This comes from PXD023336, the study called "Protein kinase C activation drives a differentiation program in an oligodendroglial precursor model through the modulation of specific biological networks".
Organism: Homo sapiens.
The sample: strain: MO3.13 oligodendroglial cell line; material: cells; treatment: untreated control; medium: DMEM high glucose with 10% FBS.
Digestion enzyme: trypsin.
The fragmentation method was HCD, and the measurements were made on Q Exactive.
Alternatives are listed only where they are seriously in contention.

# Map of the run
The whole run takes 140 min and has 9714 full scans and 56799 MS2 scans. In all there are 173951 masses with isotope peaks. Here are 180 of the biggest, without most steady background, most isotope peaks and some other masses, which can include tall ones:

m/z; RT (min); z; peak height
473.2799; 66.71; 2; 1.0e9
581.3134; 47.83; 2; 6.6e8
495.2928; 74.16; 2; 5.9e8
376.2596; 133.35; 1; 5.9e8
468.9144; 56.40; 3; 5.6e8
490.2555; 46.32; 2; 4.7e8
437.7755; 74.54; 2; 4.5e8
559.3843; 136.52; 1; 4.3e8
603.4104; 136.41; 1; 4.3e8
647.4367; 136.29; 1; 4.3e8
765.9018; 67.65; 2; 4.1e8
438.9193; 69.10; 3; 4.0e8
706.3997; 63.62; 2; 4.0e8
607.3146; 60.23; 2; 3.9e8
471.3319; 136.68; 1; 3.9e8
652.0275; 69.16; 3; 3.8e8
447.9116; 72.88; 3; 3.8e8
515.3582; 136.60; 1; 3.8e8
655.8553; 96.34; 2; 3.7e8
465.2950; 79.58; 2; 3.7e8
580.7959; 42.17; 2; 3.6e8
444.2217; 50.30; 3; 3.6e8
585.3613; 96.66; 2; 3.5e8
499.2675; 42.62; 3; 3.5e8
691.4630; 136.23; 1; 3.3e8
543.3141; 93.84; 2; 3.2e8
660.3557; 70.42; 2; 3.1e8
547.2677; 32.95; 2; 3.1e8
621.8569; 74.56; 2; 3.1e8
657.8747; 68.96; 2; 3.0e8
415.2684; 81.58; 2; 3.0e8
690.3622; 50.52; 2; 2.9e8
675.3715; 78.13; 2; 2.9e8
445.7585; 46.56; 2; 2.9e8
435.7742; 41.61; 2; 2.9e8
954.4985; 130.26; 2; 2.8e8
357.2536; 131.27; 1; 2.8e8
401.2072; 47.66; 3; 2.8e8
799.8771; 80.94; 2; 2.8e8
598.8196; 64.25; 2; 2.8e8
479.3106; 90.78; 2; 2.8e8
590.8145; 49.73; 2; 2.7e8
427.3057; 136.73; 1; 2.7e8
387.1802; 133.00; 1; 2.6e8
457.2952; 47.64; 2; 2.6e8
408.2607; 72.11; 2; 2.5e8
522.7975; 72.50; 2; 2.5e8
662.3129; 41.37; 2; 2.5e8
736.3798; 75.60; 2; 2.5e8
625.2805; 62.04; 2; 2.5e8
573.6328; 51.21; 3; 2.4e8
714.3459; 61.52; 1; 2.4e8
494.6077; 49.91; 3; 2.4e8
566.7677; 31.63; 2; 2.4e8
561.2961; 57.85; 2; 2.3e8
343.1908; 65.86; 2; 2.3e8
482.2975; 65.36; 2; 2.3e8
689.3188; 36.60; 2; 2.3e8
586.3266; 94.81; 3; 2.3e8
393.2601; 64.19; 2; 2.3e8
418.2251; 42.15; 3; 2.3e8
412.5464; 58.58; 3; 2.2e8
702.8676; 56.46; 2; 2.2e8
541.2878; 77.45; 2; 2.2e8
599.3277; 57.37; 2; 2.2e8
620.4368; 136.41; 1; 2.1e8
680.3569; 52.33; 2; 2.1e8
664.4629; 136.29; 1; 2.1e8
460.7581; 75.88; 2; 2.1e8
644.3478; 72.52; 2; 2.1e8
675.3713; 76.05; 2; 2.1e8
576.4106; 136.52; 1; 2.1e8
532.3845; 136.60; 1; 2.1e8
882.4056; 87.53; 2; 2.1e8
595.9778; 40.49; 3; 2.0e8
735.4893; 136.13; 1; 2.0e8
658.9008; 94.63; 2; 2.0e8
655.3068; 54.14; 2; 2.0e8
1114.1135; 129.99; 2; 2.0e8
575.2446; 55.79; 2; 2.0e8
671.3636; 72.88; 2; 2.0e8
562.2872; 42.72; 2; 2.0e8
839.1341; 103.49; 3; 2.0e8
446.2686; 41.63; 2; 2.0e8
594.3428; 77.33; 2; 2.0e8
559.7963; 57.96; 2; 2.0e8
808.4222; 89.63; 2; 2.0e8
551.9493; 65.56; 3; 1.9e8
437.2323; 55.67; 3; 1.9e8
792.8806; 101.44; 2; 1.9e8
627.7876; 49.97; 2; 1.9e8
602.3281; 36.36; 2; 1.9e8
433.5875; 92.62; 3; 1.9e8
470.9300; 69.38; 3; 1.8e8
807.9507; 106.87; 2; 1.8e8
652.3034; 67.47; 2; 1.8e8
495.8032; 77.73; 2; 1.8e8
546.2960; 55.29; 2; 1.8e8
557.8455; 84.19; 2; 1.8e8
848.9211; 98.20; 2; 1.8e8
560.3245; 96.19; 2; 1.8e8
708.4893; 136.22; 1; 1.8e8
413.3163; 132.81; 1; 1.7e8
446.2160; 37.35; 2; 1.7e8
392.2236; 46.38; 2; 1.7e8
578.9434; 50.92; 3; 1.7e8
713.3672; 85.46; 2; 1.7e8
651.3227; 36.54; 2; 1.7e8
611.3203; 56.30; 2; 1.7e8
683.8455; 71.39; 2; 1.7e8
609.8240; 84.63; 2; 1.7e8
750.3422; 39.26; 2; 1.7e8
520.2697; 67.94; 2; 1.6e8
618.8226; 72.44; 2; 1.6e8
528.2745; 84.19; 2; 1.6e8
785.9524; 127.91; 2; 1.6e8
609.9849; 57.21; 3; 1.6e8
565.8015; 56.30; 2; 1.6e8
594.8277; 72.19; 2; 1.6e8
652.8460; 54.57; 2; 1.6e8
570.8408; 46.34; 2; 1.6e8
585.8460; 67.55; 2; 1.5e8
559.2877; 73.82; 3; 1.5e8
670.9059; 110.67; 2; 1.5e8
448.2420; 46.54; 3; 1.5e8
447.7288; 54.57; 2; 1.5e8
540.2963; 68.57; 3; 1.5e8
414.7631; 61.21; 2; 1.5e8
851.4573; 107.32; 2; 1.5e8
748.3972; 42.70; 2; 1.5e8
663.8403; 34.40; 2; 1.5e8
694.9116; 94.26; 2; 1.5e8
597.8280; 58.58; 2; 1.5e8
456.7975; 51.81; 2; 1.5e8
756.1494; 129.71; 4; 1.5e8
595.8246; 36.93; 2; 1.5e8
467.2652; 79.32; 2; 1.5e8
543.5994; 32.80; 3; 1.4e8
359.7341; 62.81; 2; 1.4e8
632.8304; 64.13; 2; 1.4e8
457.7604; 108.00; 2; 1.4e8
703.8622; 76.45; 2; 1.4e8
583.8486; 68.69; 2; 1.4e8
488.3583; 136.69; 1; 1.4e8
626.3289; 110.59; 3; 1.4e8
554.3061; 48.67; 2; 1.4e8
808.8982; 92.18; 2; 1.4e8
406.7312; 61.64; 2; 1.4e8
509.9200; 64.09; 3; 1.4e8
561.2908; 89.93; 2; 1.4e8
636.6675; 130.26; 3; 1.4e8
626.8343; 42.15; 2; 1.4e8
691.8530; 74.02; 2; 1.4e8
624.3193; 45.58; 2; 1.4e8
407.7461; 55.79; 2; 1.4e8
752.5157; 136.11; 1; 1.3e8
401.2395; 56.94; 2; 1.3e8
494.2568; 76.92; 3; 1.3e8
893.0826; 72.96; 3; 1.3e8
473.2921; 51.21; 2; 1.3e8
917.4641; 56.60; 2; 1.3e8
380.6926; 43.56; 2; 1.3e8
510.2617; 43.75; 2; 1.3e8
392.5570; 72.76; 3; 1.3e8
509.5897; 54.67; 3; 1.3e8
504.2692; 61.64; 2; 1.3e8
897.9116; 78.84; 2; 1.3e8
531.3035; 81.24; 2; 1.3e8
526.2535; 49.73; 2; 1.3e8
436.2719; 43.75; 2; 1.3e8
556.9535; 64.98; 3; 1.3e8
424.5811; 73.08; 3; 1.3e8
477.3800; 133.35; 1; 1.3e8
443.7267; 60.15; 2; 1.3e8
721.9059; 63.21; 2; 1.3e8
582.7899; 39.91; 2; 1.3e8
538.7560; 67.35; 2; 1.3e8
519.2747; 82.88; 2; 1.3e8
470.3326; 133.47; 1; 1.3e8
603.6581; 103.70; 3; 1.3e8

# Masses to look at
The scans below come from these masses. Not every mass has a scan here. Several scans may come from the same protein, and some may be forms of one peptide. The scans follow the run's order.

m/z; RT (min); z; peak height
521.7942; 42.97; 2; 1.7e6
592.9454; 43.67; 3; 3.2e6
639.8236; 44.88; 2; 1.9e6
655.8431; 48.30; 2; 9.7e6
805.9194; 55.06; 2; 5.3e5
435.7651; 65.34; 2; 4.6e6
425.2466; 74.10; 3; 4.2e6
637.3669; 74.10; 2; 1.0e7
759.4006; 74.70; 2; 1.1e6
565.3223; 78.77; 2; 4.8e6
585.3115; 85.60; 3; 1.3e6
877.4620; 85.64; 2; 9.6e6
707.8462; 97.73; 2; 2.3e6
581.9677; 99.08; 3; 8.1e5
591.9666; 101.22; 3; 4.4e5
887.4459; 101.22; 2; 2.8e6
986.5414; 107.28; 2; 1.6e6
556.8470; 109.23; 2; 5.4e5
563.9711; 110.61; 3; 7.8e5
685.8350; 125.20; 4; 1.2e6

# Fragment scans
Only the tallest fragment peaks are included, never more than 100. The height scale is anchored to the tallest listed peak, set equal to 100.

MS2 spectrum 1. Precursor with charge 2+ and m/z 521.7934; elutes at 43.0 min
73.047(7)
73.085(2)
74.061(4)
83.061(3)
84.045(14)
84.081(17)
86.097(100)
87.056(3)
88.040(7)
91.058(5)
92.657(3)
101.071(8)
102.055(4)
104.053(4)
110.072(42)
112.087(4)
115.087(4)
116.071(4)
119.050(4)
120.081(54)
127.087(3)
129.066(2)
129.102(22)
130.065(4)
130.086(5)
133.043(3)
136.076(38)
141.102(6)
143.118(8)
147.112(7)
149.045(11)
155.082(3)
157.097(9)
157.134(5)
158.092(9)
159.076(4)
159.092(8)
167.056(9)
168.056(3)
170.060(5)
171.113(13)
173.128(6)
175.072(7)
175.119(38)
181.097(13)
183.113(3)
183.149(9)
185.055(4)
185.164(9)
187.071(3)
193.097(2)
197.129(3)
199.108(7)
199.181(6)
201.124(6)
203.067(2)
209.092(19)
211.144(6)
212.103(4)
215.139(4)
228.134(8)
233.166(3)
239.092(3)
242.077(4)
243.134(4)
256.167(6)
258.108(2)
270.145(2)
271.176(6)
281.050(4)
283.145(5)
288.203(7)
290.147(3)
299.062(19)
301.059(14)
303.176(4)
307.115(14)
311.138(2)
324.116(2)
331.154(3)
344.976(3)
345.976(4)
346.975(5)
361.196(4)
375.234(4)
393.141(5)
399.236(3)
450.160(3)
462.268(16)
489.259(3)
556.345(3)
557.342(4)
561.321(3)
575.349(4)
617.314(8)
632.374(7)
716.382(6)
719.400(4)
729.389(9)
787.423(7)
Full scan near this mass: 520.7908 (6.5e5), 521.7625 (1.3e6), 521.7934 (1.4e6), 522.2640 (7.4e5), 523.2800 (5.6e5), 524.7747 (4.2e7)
Marked peaks: y1 175.119, y2 361.196, y3 489.259, y4 617.314, y5 716.382, y6 787.423, b2 157.097, b3 256.167, y1-NH3 158.092, a2 129.102, imm Q-NH3 84.045, imm Q 101.071, imm R-NH3 112.087, imm W 159.092
Putative IDs: {"VGVAVQQWR": "90%"}

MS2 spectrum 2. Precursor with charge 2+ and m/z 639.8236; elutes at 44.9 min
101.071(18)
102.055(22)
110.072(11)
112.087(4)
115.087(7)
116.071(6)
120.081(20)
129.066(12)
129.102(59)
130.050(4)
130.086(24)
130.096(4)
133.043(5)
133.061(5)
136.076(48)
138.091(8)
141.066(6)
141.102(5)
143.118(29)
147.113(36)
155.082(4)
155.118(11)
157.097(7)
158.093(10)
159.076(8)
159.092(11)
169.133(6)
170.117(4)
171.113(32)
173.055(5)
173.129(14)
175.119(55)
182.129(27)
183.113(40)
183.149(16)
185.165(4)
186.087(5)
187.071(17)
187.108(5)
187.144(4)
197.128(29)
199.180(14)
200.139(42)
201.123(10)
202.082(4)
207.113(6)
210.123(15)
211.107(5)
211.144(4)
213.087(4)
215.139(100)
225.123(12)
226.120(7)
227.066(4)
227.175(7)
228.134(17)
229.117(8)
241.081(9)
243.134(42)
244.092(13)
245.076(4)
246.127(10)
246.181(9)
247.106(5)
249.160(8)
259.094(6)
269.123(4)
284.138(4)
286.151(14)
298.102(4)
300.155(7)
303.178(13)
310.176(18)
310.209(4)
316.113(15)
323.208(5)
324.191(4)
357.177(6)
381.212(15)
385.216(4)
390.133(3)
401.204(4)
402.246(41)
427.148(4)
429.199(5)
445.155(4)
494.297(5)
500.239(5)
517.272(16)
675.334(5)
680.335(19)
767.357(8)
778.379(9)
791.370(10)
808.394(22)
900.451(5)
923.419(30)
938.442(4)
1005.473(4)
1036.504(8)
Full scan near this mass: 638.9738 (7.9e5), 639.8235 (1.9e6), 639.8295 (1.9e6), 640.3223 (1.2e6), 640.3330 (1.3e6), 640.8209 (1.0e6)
Marked peaks: y1 175.119, y2 303.178, y3 402.246, y4 517.272, y5 680.335, y6 808.394, y7 923.419, y8 1036.504, b2 243.134, y1-NH3 158.093, y2-NH3 286.151, y3-NH3 385.216, y6-NH3 791.370, b2-H2O 225.123, a1 102.055, a2 215.139, int IDQ 357.177, imm Q 101.071, imm R-NH3 112.087, imm Y 136.076
Putative IDs: {"ELIDQYDVQR": "90%"}

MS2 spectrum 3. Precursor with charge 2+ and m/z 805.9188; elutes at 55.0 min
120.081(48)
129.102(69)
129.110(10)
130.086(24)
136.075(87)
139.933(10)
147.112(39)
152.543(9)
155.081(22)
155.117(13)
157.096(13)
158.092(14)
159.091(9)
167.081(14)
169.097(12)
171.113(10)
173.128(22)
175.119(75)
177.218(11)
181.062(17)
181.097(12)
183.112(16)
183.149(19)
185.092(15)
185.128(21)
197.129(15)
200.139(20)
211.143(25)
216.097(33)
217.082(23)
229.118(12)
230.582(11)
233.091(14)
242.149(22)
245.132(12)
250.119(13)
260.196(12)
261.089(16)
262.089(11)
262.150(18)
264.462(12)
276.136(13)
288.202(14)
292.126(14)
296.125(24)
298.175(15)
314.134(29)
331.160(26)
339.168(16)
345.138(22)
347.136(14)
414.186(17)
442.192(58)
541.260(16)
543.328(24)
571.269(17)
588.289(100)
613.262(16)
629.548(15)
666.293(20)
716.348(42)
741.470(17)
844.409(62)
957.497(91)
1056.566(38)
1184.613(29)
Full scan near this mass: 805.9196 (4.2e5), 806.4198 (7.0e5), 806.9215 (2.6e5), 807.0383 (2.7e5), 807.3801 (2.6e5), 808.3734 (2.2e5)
Marked peaks: y1 175.119, y5 588.289, y6 716.348, y7 844.409, y8 957.497, y9 1056.566, y10 1184.613, b2 211.143, b3 298.175, y1-NH3 158.092, y5-NH3 571.269, a2 183.149, int PSE-H2O 296.125, int PSE 314.134, int SEQ 345.138, int PSEQ 442.192, int PSEQV 541.260
Putative IDs: {"LPSEQVLQQPMNAR": "99%"}

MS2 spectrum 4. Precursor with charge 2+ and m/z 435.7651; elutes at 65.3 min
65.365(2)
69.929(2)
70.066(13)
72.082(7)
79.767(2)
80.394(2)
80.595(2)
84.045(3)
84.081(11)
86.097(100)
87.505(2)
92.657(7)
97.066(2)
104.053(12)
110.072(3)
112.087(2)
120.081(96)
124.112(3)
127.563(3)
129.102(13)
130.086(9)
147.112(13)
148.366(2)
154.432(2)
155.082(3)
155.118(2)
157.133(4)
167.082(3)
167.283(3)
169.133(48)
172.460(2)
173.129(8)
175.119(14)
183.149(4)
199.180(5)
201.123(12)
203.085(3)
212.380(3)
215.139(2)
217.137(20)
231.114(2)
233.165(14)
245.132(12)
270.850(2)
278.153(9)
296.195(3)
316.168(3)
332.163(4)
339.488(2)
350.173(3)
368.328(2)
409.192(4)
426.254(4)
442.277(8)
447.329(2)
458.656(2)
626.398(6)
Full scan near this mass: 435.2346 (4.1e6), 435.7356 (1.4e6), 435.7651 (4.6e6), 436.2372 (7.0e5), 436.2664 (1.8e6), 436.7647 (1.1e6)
Marked peaks: y1 175.119, y4 442.277, y6 626.398, b2 245.132, b3 316.168, a2 217.137, imm P 70.066, imm L/I 86.097, imm M 104.053, imm R-NH3 112.087
Putative IDs: {"LMALGPIR": "90%"}

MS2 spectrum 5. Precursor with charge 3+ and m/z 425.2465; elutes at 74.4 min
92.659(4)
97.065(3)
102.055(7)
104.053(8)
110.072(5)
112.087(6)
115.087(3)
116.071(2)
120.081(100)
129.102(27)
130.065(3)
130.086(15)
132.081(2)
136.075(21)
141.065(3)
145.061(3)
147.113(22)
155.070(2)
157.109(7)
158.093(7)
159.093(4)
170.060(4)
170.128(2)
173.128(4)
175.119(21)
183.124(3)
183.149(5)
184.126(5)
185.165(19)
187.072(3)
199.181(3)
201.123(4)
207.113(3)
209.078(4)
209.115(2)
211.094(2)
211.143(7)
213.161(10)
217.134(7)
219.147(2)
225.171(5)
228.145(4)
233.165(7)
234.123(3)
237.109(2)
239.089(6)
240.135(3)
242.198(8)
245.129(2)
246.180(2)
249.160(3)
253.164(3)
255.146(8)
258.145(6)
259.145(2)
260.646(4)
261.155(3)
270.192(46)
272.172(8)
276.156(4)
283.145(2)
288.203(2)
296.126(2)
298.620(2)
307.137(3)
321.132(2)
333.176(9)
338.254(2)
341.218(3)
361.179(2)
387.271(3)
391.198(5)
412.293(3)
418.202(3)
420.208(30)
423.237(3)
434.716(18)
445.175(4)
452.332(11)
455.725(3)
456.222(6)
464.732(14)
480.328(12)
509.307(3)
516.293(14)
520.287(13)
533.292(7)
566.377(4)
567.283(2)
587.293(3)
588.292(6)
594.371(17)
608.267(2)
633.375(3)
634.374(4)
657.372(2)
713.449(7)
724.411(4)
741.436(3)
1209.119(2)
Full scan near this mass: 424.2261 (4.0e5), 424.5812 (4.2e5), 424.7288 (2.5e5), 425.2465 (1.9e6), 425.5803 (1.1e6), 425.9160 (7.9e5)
Marked peaks: y1 147.113, y2 276.156, y3 333.176, y4 420.208, y5 533.292, b2 270.192, b3^2+ 184.126, b4 480.328, b5 594.371, b6 741.436, y1-H2O 129.102, y1-NH3 130.086, y2-H2O 258.145, b2-NH3 253.164, b3-H2O^2+ 175.119, b6-NH3 724.411, a2 242.198, a4 452.332, a5 566.377, a6 713.449, int SG 145.061, int LS-CO 173.128, int LP-CO 183.149, int GE 187.072, int LS 201.123, int LP 211.143, imm E 102.055, imm R-NH3 112.087, imm F 120.081
Putative IDs: {"RLPLNFLSGEK": "99%"}

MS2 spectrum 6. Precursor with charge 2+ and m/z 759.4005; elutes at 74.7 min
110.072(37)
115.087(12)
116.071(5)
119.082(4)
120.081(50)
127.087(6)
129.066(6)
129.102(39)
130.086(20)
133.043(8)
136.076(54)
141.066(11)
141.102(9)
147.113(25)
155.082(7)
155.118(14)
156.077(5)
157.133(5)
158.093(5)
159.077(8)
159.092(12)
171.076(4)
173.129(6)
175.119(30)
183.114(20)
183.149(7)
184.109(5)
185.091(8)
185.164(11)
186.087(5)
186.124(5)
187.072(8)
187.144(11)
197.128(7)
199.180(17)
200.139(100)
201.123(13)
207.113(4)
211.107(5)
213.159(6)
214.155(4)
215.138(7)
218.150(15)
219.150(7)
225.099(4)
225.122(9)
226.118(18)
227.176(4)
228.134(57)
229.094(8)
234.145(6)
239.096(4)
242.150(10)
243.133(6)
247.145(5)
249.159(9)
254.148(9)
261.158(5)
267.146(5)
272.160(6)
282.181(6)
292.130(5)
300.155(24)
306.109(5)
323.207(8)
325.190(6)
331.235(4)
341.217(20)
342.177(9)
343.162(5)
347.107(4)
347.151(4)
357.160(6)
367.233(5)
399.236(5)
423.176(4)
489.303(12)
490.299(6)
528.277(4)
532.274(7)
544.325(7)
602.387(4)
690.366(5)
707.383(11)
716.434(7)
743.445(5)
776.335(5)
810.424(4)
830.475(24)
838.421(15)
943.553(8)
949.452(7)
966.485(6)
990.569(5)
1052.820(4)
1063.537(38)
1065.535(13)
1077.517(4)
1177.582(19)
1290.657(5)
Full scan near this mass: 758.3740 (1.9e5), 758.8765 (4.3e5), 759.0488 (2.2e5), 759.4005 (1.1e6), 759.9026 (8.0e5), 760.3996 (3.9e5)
Marked peaks: y1 175.119, y4 544.325, y5 707.383, y6 838.421, y7 966.485, y8 1063.537, y8^2+ 532.274, y9 1177.582, y10 1290.657, b2 228.134, b3 341.217, y1-NH3 158.093, y3-NH3 399.236, y5-NH3 690.366, y7-NH3 949.452, b2-NH3 211.107, b3-H2O 323.207, a2 200.139, int PQM 357.160, int PQMYQQ 776.335, imm Y 136.076
Putative IDs: {"NLINPQMYQQLR": "99%"}

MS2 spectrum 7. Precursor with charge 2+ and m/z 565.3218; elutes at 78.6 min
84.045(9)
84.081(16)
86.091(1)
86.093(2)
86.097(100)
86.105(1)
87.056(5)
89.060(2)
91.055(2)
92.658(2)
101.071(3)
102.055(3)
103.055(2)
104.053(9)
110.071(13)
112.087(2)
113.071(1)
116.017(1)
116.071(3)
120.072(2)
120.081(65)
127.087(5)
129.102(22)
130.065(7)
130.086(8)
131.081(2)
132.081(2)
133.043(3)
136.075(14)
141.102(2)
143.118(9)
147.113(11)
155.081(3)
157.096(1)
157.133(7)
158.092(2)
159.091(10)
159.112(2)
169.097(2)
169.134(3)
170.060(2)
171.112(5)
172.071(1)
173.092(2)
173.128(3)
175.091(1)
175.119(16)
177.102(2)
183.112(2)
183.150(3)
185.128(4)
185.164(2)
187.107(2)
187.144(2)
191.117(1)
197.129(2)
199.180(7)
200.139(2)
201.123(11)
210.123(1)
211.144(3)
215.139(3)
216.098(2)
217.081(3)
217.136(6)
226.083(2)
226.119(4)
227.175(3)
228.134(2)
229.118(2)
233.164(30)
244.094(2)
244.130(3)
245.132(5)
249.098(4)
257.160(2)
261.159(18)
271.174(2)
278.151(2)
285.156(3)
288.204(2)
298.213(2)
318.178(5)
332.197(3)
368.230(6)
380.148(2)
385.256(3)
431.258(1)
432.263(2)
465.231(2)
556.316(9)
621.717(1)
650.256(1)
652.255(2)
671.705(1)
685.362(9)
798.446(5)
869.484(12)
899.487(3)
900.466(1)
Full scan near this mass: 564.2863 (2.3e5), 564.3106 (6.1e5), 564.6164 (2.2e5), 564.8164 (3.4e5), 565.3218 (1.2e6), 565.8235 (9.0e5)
Marked peaks: y1 175.119, y2 288.204, y3 385.256, y5 556.316, y6 685.362, y7 798.446, y8 869.484, b2 261.159, b3 332.197, y1-NH3 158.092, y2-NH3 271.174, y3-NH3 368.230, a2 233.164, int LA-CO 157.133, int GN 172.071, int PL-CO 183.150, int LA 185.128, int PL 211.144, int LAL 298.213, imm E-H2O 84.045, imm L/I 86.097, imm N 87.056, imm E 102.055, imm R-NH3 112.087, imm F 120.081
Putative IDs: {"FLALEGNPLR": "99%"}

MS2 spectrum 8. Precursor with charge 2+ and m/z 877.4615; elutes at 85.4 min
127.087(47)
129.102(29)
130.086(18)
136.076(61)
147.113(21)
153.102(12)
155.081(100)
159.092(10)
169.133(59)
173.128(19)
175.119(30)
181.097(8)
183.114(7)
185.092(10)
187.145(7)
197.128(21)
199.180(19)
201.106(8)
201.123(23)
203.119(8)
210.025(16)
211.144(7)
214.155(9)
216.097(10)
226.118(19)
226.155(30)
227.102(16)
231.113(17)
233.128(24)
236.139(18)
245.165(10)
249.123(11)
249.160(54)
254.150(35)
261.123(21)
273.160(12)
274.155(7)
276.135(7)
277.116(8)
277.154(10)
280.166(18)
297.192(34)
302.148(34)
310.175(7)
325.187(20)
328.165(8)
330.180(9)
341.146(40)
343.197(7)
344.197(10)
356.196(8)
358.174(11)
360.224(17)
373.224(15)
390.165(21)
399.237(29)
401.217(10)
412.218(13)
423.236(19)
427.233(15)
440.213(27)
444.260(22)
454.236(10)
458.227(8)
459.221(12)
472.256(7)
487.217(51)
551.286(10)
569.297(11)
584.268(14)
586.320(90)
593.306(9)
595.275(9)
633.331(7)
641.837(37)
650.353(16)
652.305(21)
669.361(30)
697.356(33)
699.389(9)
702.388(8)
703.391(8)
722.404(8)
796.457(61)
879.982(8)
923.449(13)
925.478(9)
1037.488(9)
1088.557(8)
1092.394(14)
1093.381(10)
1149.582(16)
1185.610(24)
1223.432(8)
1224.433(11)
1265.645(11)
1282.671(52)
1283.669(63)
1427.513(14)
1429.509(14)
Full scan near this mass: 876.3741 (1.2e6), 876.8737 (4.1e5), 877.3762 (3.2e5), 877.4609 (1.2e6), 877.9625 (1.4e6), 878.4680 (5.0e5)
Marked peaks: y1 147.113, y3 360.224, y5 586.320, y7 796.457, y9 1088.557, y10 1185.610, y10^2+ 593.306, y11 1282.671, y11^2+ 641.837, b2 155.081, b3 254.150, b4 401.217, b5 472.256, b12 1265.645, y1-H2O 129.102, y1-NH3 130.086, y3-NH3 343.197, y5-NH3 569.297, y11-NH3^2+ 633.331, b3-H2O 236.139, a2 127.087, a3 226.155, a4 373.224, a5 444.260, int PEN 341.146, int PVF 344.197, int PPY 358.174, int PYE 390.165, int PENV 440.213, int PPYE 487.217, int PPYEP 584.268, int PLPENV 650.353, int PPYEPL 697.356, imm Y 136.076, y11 iso1 1283.669
Putative IDs: {"GPVFAPPYEPLPENVK": "99%"}

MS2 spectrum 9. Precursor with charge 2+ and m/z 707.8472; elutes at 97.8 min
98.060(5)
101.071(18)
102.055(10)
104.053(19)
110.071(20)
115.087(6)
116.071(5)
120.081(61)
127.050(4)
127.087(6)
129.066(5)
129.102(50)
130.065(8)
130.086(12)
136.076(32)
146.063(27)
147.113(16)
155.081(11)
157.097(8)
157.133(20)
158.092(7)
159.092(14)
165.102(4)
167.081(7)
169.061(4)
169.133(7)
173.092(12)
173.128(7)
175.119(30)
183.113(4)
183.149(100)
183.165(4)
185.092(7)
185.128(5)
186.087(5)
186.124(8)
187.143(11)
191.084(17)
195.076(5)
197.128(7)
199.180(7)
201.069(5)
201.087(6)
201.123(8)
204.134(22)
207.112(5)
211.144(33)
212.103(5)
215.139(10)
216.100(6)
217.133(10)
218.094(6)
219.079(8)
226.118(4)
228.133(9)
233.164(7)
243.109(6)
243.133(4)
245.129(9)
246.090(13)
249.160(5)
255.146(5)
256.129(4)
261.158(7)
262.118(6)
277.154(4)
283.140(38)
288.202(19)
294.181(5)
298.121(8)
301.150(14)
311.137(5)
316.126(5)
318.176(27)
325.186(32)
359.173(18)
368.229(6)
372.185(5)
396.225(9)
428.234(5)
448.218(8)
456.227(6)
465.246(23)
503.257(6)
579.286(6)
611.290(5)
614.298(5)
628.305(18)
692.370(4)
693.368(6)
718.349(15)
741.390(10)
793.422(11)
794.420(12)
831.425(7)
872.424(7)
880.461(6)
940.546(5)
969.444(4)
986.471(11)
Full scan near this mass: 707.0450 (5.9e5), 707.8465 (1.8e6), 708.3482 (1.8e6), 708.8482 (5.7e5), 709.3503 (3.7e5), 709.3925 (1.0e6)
Marked peaks: y1 147.113, y2 204.134, y3 318.176, y4 465.246, y5 628.305, y6 741.390, y7 872.424, y8 986.471, b2 219.079, b3 316.126, y1-H2O 129.102, y1-NH3 130.086, y2-H2O 186.124, y3-NH3 301.150, y4-NH3 448.218, y8-NH3 969.444, b2-H2O 201.069, b3-H2O 298.121, a2 191.084, int PIN 325.186, int INM 359.173, int PINM 456.227, imm M 104.053, imm F 120.081, imm Y 136.076
Putative IDs: {"MSPINMLYFNGK": "99%"}

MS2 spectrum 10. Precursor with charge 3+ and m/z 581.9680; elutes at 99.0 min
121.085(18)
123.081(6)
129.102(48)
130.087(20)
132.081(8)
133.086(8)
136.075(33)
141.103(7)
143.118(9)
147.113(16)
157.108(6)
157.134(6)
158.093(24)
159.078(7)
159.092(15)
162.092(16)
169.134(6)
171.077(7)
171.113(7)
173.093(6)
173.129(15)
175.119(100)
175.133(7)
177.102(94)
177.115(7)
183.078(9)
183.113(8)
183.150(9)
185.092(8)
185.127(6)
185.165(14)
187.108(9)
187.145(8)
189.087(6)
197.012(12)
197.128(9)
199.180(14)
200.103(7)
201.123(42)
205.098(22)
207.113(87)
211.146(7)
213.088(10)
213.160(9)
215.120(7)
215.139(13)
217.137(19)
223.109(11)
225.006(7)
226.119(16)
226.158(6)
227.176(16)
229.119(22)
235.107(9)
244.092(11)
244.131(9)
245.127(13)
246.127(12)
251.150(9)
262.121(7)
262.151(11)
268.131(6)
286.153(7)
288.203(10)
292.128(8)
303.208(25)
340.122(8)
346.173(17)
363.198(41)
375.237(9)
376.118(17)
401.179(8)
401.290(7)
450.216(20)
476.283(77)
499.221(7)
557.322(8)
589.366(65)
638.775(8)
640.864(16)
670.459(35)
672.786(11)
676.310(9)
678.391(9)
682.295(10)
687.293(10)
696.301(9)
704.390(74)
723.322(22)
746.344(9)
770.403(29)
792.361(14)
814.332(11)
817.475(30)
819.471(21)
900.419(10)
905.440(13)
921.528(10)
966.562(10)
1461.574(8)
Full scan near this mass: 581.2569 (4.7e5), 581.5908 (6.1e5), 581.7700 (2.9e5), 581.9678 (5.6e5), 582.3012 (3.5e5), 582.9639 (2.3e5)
Marked peaks: y1 175.119, y2 262.151, y3 363.198, y4 476.283, y5 589.366, y6 704.390, y7 817.475, y11^2+ 640.864, y14^2+ 770.403, b2 205.098, b3 262.121, b8 814.332, y1-H2O 157.108, y1-NH3 158.093, y2-NH3 245.127, y3-NH3 346.173, a2 177.102, int FGS 292.128
Putative IDs: {"GFGSDKEAILDIITSR with a sodium ion in place of a proton (+21.982 Da); the site is not settled": "90%"}

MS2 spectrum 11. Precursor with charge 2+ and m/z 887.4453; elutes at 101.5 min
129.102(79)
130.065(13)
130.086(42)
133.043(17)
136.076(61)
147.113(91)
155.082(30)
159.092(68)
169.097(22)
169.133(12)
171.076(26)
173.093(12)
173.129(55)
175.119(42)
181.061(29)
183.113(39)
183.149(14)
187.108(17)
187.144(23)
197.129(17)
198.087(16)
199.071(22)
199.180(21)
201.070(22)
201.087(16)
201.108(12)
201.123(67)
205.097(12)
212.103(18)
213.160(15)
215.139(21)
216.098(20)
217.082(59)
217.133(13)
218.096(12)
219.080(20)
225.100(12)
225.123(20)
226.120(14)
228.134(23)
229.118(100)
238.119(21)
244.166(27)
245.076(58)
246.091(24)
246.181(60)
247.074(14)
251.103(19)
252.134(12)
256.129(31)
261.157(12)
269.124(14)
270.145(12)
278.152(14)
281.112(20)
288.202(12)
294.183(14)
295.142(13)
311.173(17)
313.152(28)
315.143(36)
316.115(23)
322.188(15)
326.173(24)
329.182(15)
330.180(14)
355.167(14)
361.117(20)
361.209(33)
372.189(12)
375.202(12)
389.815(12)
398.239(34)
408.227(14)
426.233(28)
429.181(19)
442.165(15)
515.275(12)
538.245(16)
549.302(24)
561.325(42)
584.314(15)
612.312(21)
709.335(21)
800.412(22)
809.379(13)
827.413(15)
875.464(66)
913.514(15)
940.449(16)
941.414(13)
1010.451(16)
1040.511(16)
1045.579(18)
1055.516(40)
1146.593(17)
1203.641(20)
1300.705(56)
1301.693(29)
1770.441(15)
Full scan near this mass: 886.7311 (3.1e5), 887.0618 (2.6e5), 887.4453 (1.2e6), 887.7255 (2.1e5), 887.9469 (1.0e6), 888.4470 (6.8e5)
Marked peaks: y1 147.113, y2 246.181, y3 361.209, y5 561.325, y7 875.464, y9 1045.579, y11 1203.641, y12 1300.705, b2 229.118, y1-H2O 129.102, y1-NH3 130.086, a2 201.123, int GTG-H2O 198.087, int GTG 216.098, int PGT-H2O 238.119, int PGT 256.129, int NPG 269.124, int QSI-H2O 311.173, int PGTG 313.152, int QSI 329.182, int DMN 361.117, int PGTGI 426.233, int PGTGIW 612.312, imm W 159.092
Putative IDs: {"LDMNPGTGIWQSIDVK": "99%"}

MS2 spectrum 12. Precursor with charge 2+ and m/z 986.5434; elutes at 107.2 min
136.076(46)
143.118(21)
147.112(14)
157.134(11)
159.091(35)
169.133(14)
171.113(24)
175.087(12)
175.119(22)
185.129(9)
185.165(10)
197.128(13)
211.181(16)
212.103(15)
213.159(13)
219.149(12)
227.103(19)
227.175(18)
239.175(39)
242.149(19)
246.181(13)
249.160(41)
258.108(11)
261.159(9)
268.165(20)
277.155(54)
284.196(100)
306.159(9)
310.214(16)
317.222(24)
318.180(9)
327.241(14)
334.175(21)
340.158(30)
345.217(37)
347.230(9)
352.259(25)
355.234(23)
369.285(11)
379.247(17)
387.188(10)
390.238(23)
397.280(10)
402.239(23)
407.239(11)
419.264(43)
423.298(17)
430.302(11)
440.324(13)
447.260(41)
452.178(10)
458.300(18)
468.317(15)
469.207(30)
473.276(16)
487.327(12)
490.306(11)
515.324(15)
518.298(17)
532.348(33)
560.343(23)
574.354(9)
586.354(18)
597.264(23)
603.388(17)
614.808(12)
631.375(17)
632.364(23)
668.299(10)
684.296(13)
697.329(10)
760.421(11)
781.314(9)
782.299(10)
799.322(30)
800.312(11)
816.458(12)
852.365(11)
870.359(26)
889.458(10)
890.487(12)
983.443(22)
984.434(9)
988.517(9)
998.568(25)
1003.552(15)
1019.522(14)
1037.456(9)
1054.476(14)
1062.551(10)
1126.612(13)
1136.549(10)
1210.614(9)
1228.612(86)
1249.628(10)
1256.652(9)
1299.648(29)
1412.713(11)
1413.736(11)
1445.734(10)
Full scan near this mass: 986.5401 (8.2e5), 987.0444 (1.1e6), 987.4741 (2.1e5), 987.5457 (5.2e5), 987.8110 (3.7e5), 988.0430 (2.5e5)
Marked peaks: none
Putative IDs: unknown

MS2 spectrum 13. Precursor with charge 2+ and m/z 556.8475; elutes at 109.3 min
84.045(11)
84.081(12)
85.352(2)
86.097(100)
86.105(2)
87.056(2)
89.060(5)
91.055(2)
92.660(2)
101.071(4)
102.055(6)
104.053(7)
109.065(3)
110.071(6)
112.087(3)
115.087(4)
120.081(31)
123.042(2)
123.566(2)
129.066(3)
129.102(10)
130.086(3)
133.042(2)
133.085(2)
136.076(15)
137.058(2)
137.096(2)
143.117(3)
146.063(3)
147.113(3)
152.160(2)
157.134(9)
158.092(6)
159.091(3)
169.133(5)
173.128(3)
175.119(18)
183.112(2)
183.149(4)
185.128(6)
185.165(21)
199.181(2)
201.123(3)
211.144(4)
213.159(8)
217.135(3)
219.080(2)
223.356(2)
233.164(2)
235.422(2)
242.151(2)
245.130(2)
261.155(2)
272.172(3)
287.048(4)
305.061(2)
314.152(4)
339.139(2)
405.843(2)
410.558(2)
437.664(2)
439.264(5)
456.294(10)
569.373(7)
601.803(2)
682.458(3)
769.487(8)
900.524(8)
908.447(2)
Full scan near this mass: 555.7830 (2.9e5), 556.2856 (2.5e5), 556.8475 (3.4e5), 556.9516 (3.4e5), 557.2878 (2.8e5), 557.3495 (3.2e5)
Marked peaks: y1 175.119, y4 456.294, y5 569.373, y6 682.458, y7 769.487, y8 900.524, b2 213.159, y1-NH3 158.092, y4-NH3 439.264, a2 185.165, int LA-CO 157.134, int SL-CO 173.128, int SL-H2O 183.112, int LP-CO 183.149, int LA 185.128, int SL 201.123, int LP 211.144, int LM-CO 217.135, int MS 219.080, int LM 245.130, imm L/I 86.097, imm M 104.053, imm R-NH3 112.087
Putative IDs: {"VLMSLLPLAR": "99%"}

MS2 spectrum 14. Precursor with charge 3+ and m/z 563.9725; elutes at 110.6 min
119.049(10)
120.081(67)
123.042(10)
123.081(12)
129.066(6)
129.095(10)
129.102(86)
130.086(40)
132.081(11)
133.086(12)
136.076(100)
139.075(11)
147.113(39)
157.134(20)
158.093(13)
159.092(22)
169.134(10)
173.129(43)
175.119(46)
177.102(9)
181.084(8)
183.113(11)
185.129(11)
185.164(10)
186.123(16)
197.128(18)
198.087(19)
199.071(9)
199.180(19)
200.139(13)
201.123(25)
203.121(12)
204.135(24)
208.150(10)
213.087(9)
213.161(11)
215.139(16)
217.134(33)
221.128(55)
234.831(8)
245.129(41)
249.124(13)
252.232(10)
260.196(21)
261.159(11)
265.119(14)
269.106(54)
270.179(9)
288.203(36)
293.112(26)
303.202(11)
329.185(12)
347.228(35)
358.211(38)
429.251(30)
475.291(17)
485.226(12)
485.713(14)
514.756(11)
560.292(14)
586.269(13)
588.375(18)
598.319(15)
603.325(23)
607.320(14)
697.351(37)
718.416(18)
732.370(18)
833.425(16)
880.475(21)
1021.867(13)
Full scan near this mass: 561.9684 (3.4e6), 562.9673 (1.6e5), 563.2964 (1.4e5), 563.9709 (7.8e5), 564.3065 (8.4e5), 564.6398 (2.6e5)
Marked peaks: y1 147.113, y2 260.196, y3 347.228, y4 475.291, y5 588.375, y7 880.475, b2 269.106, b6 697.351, y1-H2O 129.102, y1-NH3 130.086, int PFL 358.211, int PFLA 429.251, imm F 120.081, imm Y 136.076
Putative IDs: {"MHPFLAIYELQSLK": "99%"}

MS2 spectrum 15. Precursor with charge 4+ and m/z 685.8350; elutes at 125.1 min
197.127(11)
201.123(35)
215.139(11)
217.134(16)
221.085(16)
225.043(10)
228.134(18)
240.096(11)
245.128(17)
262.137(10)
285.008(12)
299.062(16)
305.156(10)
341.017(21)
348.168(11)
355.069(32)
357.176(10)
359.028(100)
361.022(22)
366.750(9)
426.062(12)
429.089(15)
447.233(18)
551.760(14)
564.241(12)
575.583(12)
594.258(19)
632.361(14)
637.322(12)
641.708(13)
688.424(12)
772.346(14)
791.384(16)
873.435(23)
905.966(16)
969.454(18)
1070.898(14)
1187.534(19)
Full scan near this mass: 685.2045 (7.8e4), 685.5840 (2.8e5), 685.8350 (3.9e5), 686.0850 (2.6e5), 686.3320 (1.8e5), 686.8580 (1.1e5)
Marked peaks: none
Putative IDs: no reliable match

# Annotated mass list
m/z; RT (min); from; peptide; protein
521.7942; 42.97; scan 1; VGVAVQQWR; LTN1
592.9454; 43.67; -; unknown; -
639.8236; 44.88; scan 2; ELIDQYDVQR; MSTN
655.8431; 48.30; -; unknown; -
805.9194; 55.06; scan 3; LPSEQVLQQPMNAR; MACF1
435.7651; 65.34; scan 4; LMALGPIR; MACF1
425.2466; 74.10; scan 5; RLPLNFLSGEK; NAA15
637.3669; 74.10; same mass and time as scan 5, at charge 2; RLPLNFLSGEK; NAA15
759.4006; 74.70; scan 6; NLINPQMYQQLR; MACF1
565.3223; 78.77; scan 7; FLALEGNPLR; LRRC40
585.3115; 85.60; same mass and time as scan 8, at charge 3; GPVFAPPYEPLPENVK; TOP1
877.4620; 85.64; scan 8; GPVFAPPYEPLPENVK; TOP1
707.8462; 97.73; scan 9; MSPINMLYFNGK; MSTN
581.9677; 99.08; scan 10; GFGSDKEAILDIITSR plus a sodium ion in place of a proton (+21.982 Da), site not determined; ANXA6
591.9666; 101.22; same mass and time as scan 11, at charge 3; LDMNPGTGIWQSIDVK; MSTN
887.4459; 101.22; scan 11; LDMNPGTGIWQSIDVK; MSTN
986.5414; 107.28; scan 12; unknown; -
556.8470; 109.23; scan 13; VLMSLLPLAR; PLD2
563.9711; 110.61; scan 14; MHPFLAIYELQSLK; PLD2
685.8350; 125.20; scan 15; unknown; -

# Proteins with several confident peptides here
- Scans 2, 9 and 11: 3 peptides of Growth/differentiation factor 8 (MSTN, O14793). These scans cover residues 89-98, 194-209 and 345-356 of its 375 residues.
- Scans 3, 4 and 6: 3 peptides of Microtubule-actin cross-linking factor 1, isoforms 1/2/3/4/5 (MACF1, Q9UPN3). These scans cover residues 1607-1618, 2962-2975 and 5694-5701 of its 7388 residues.
- Scans 13 and 14: 2 peptides of Phospholipase D2 (PLD2, O14939). These scans cover residues 40-53 and 119-128 of its 933 residues.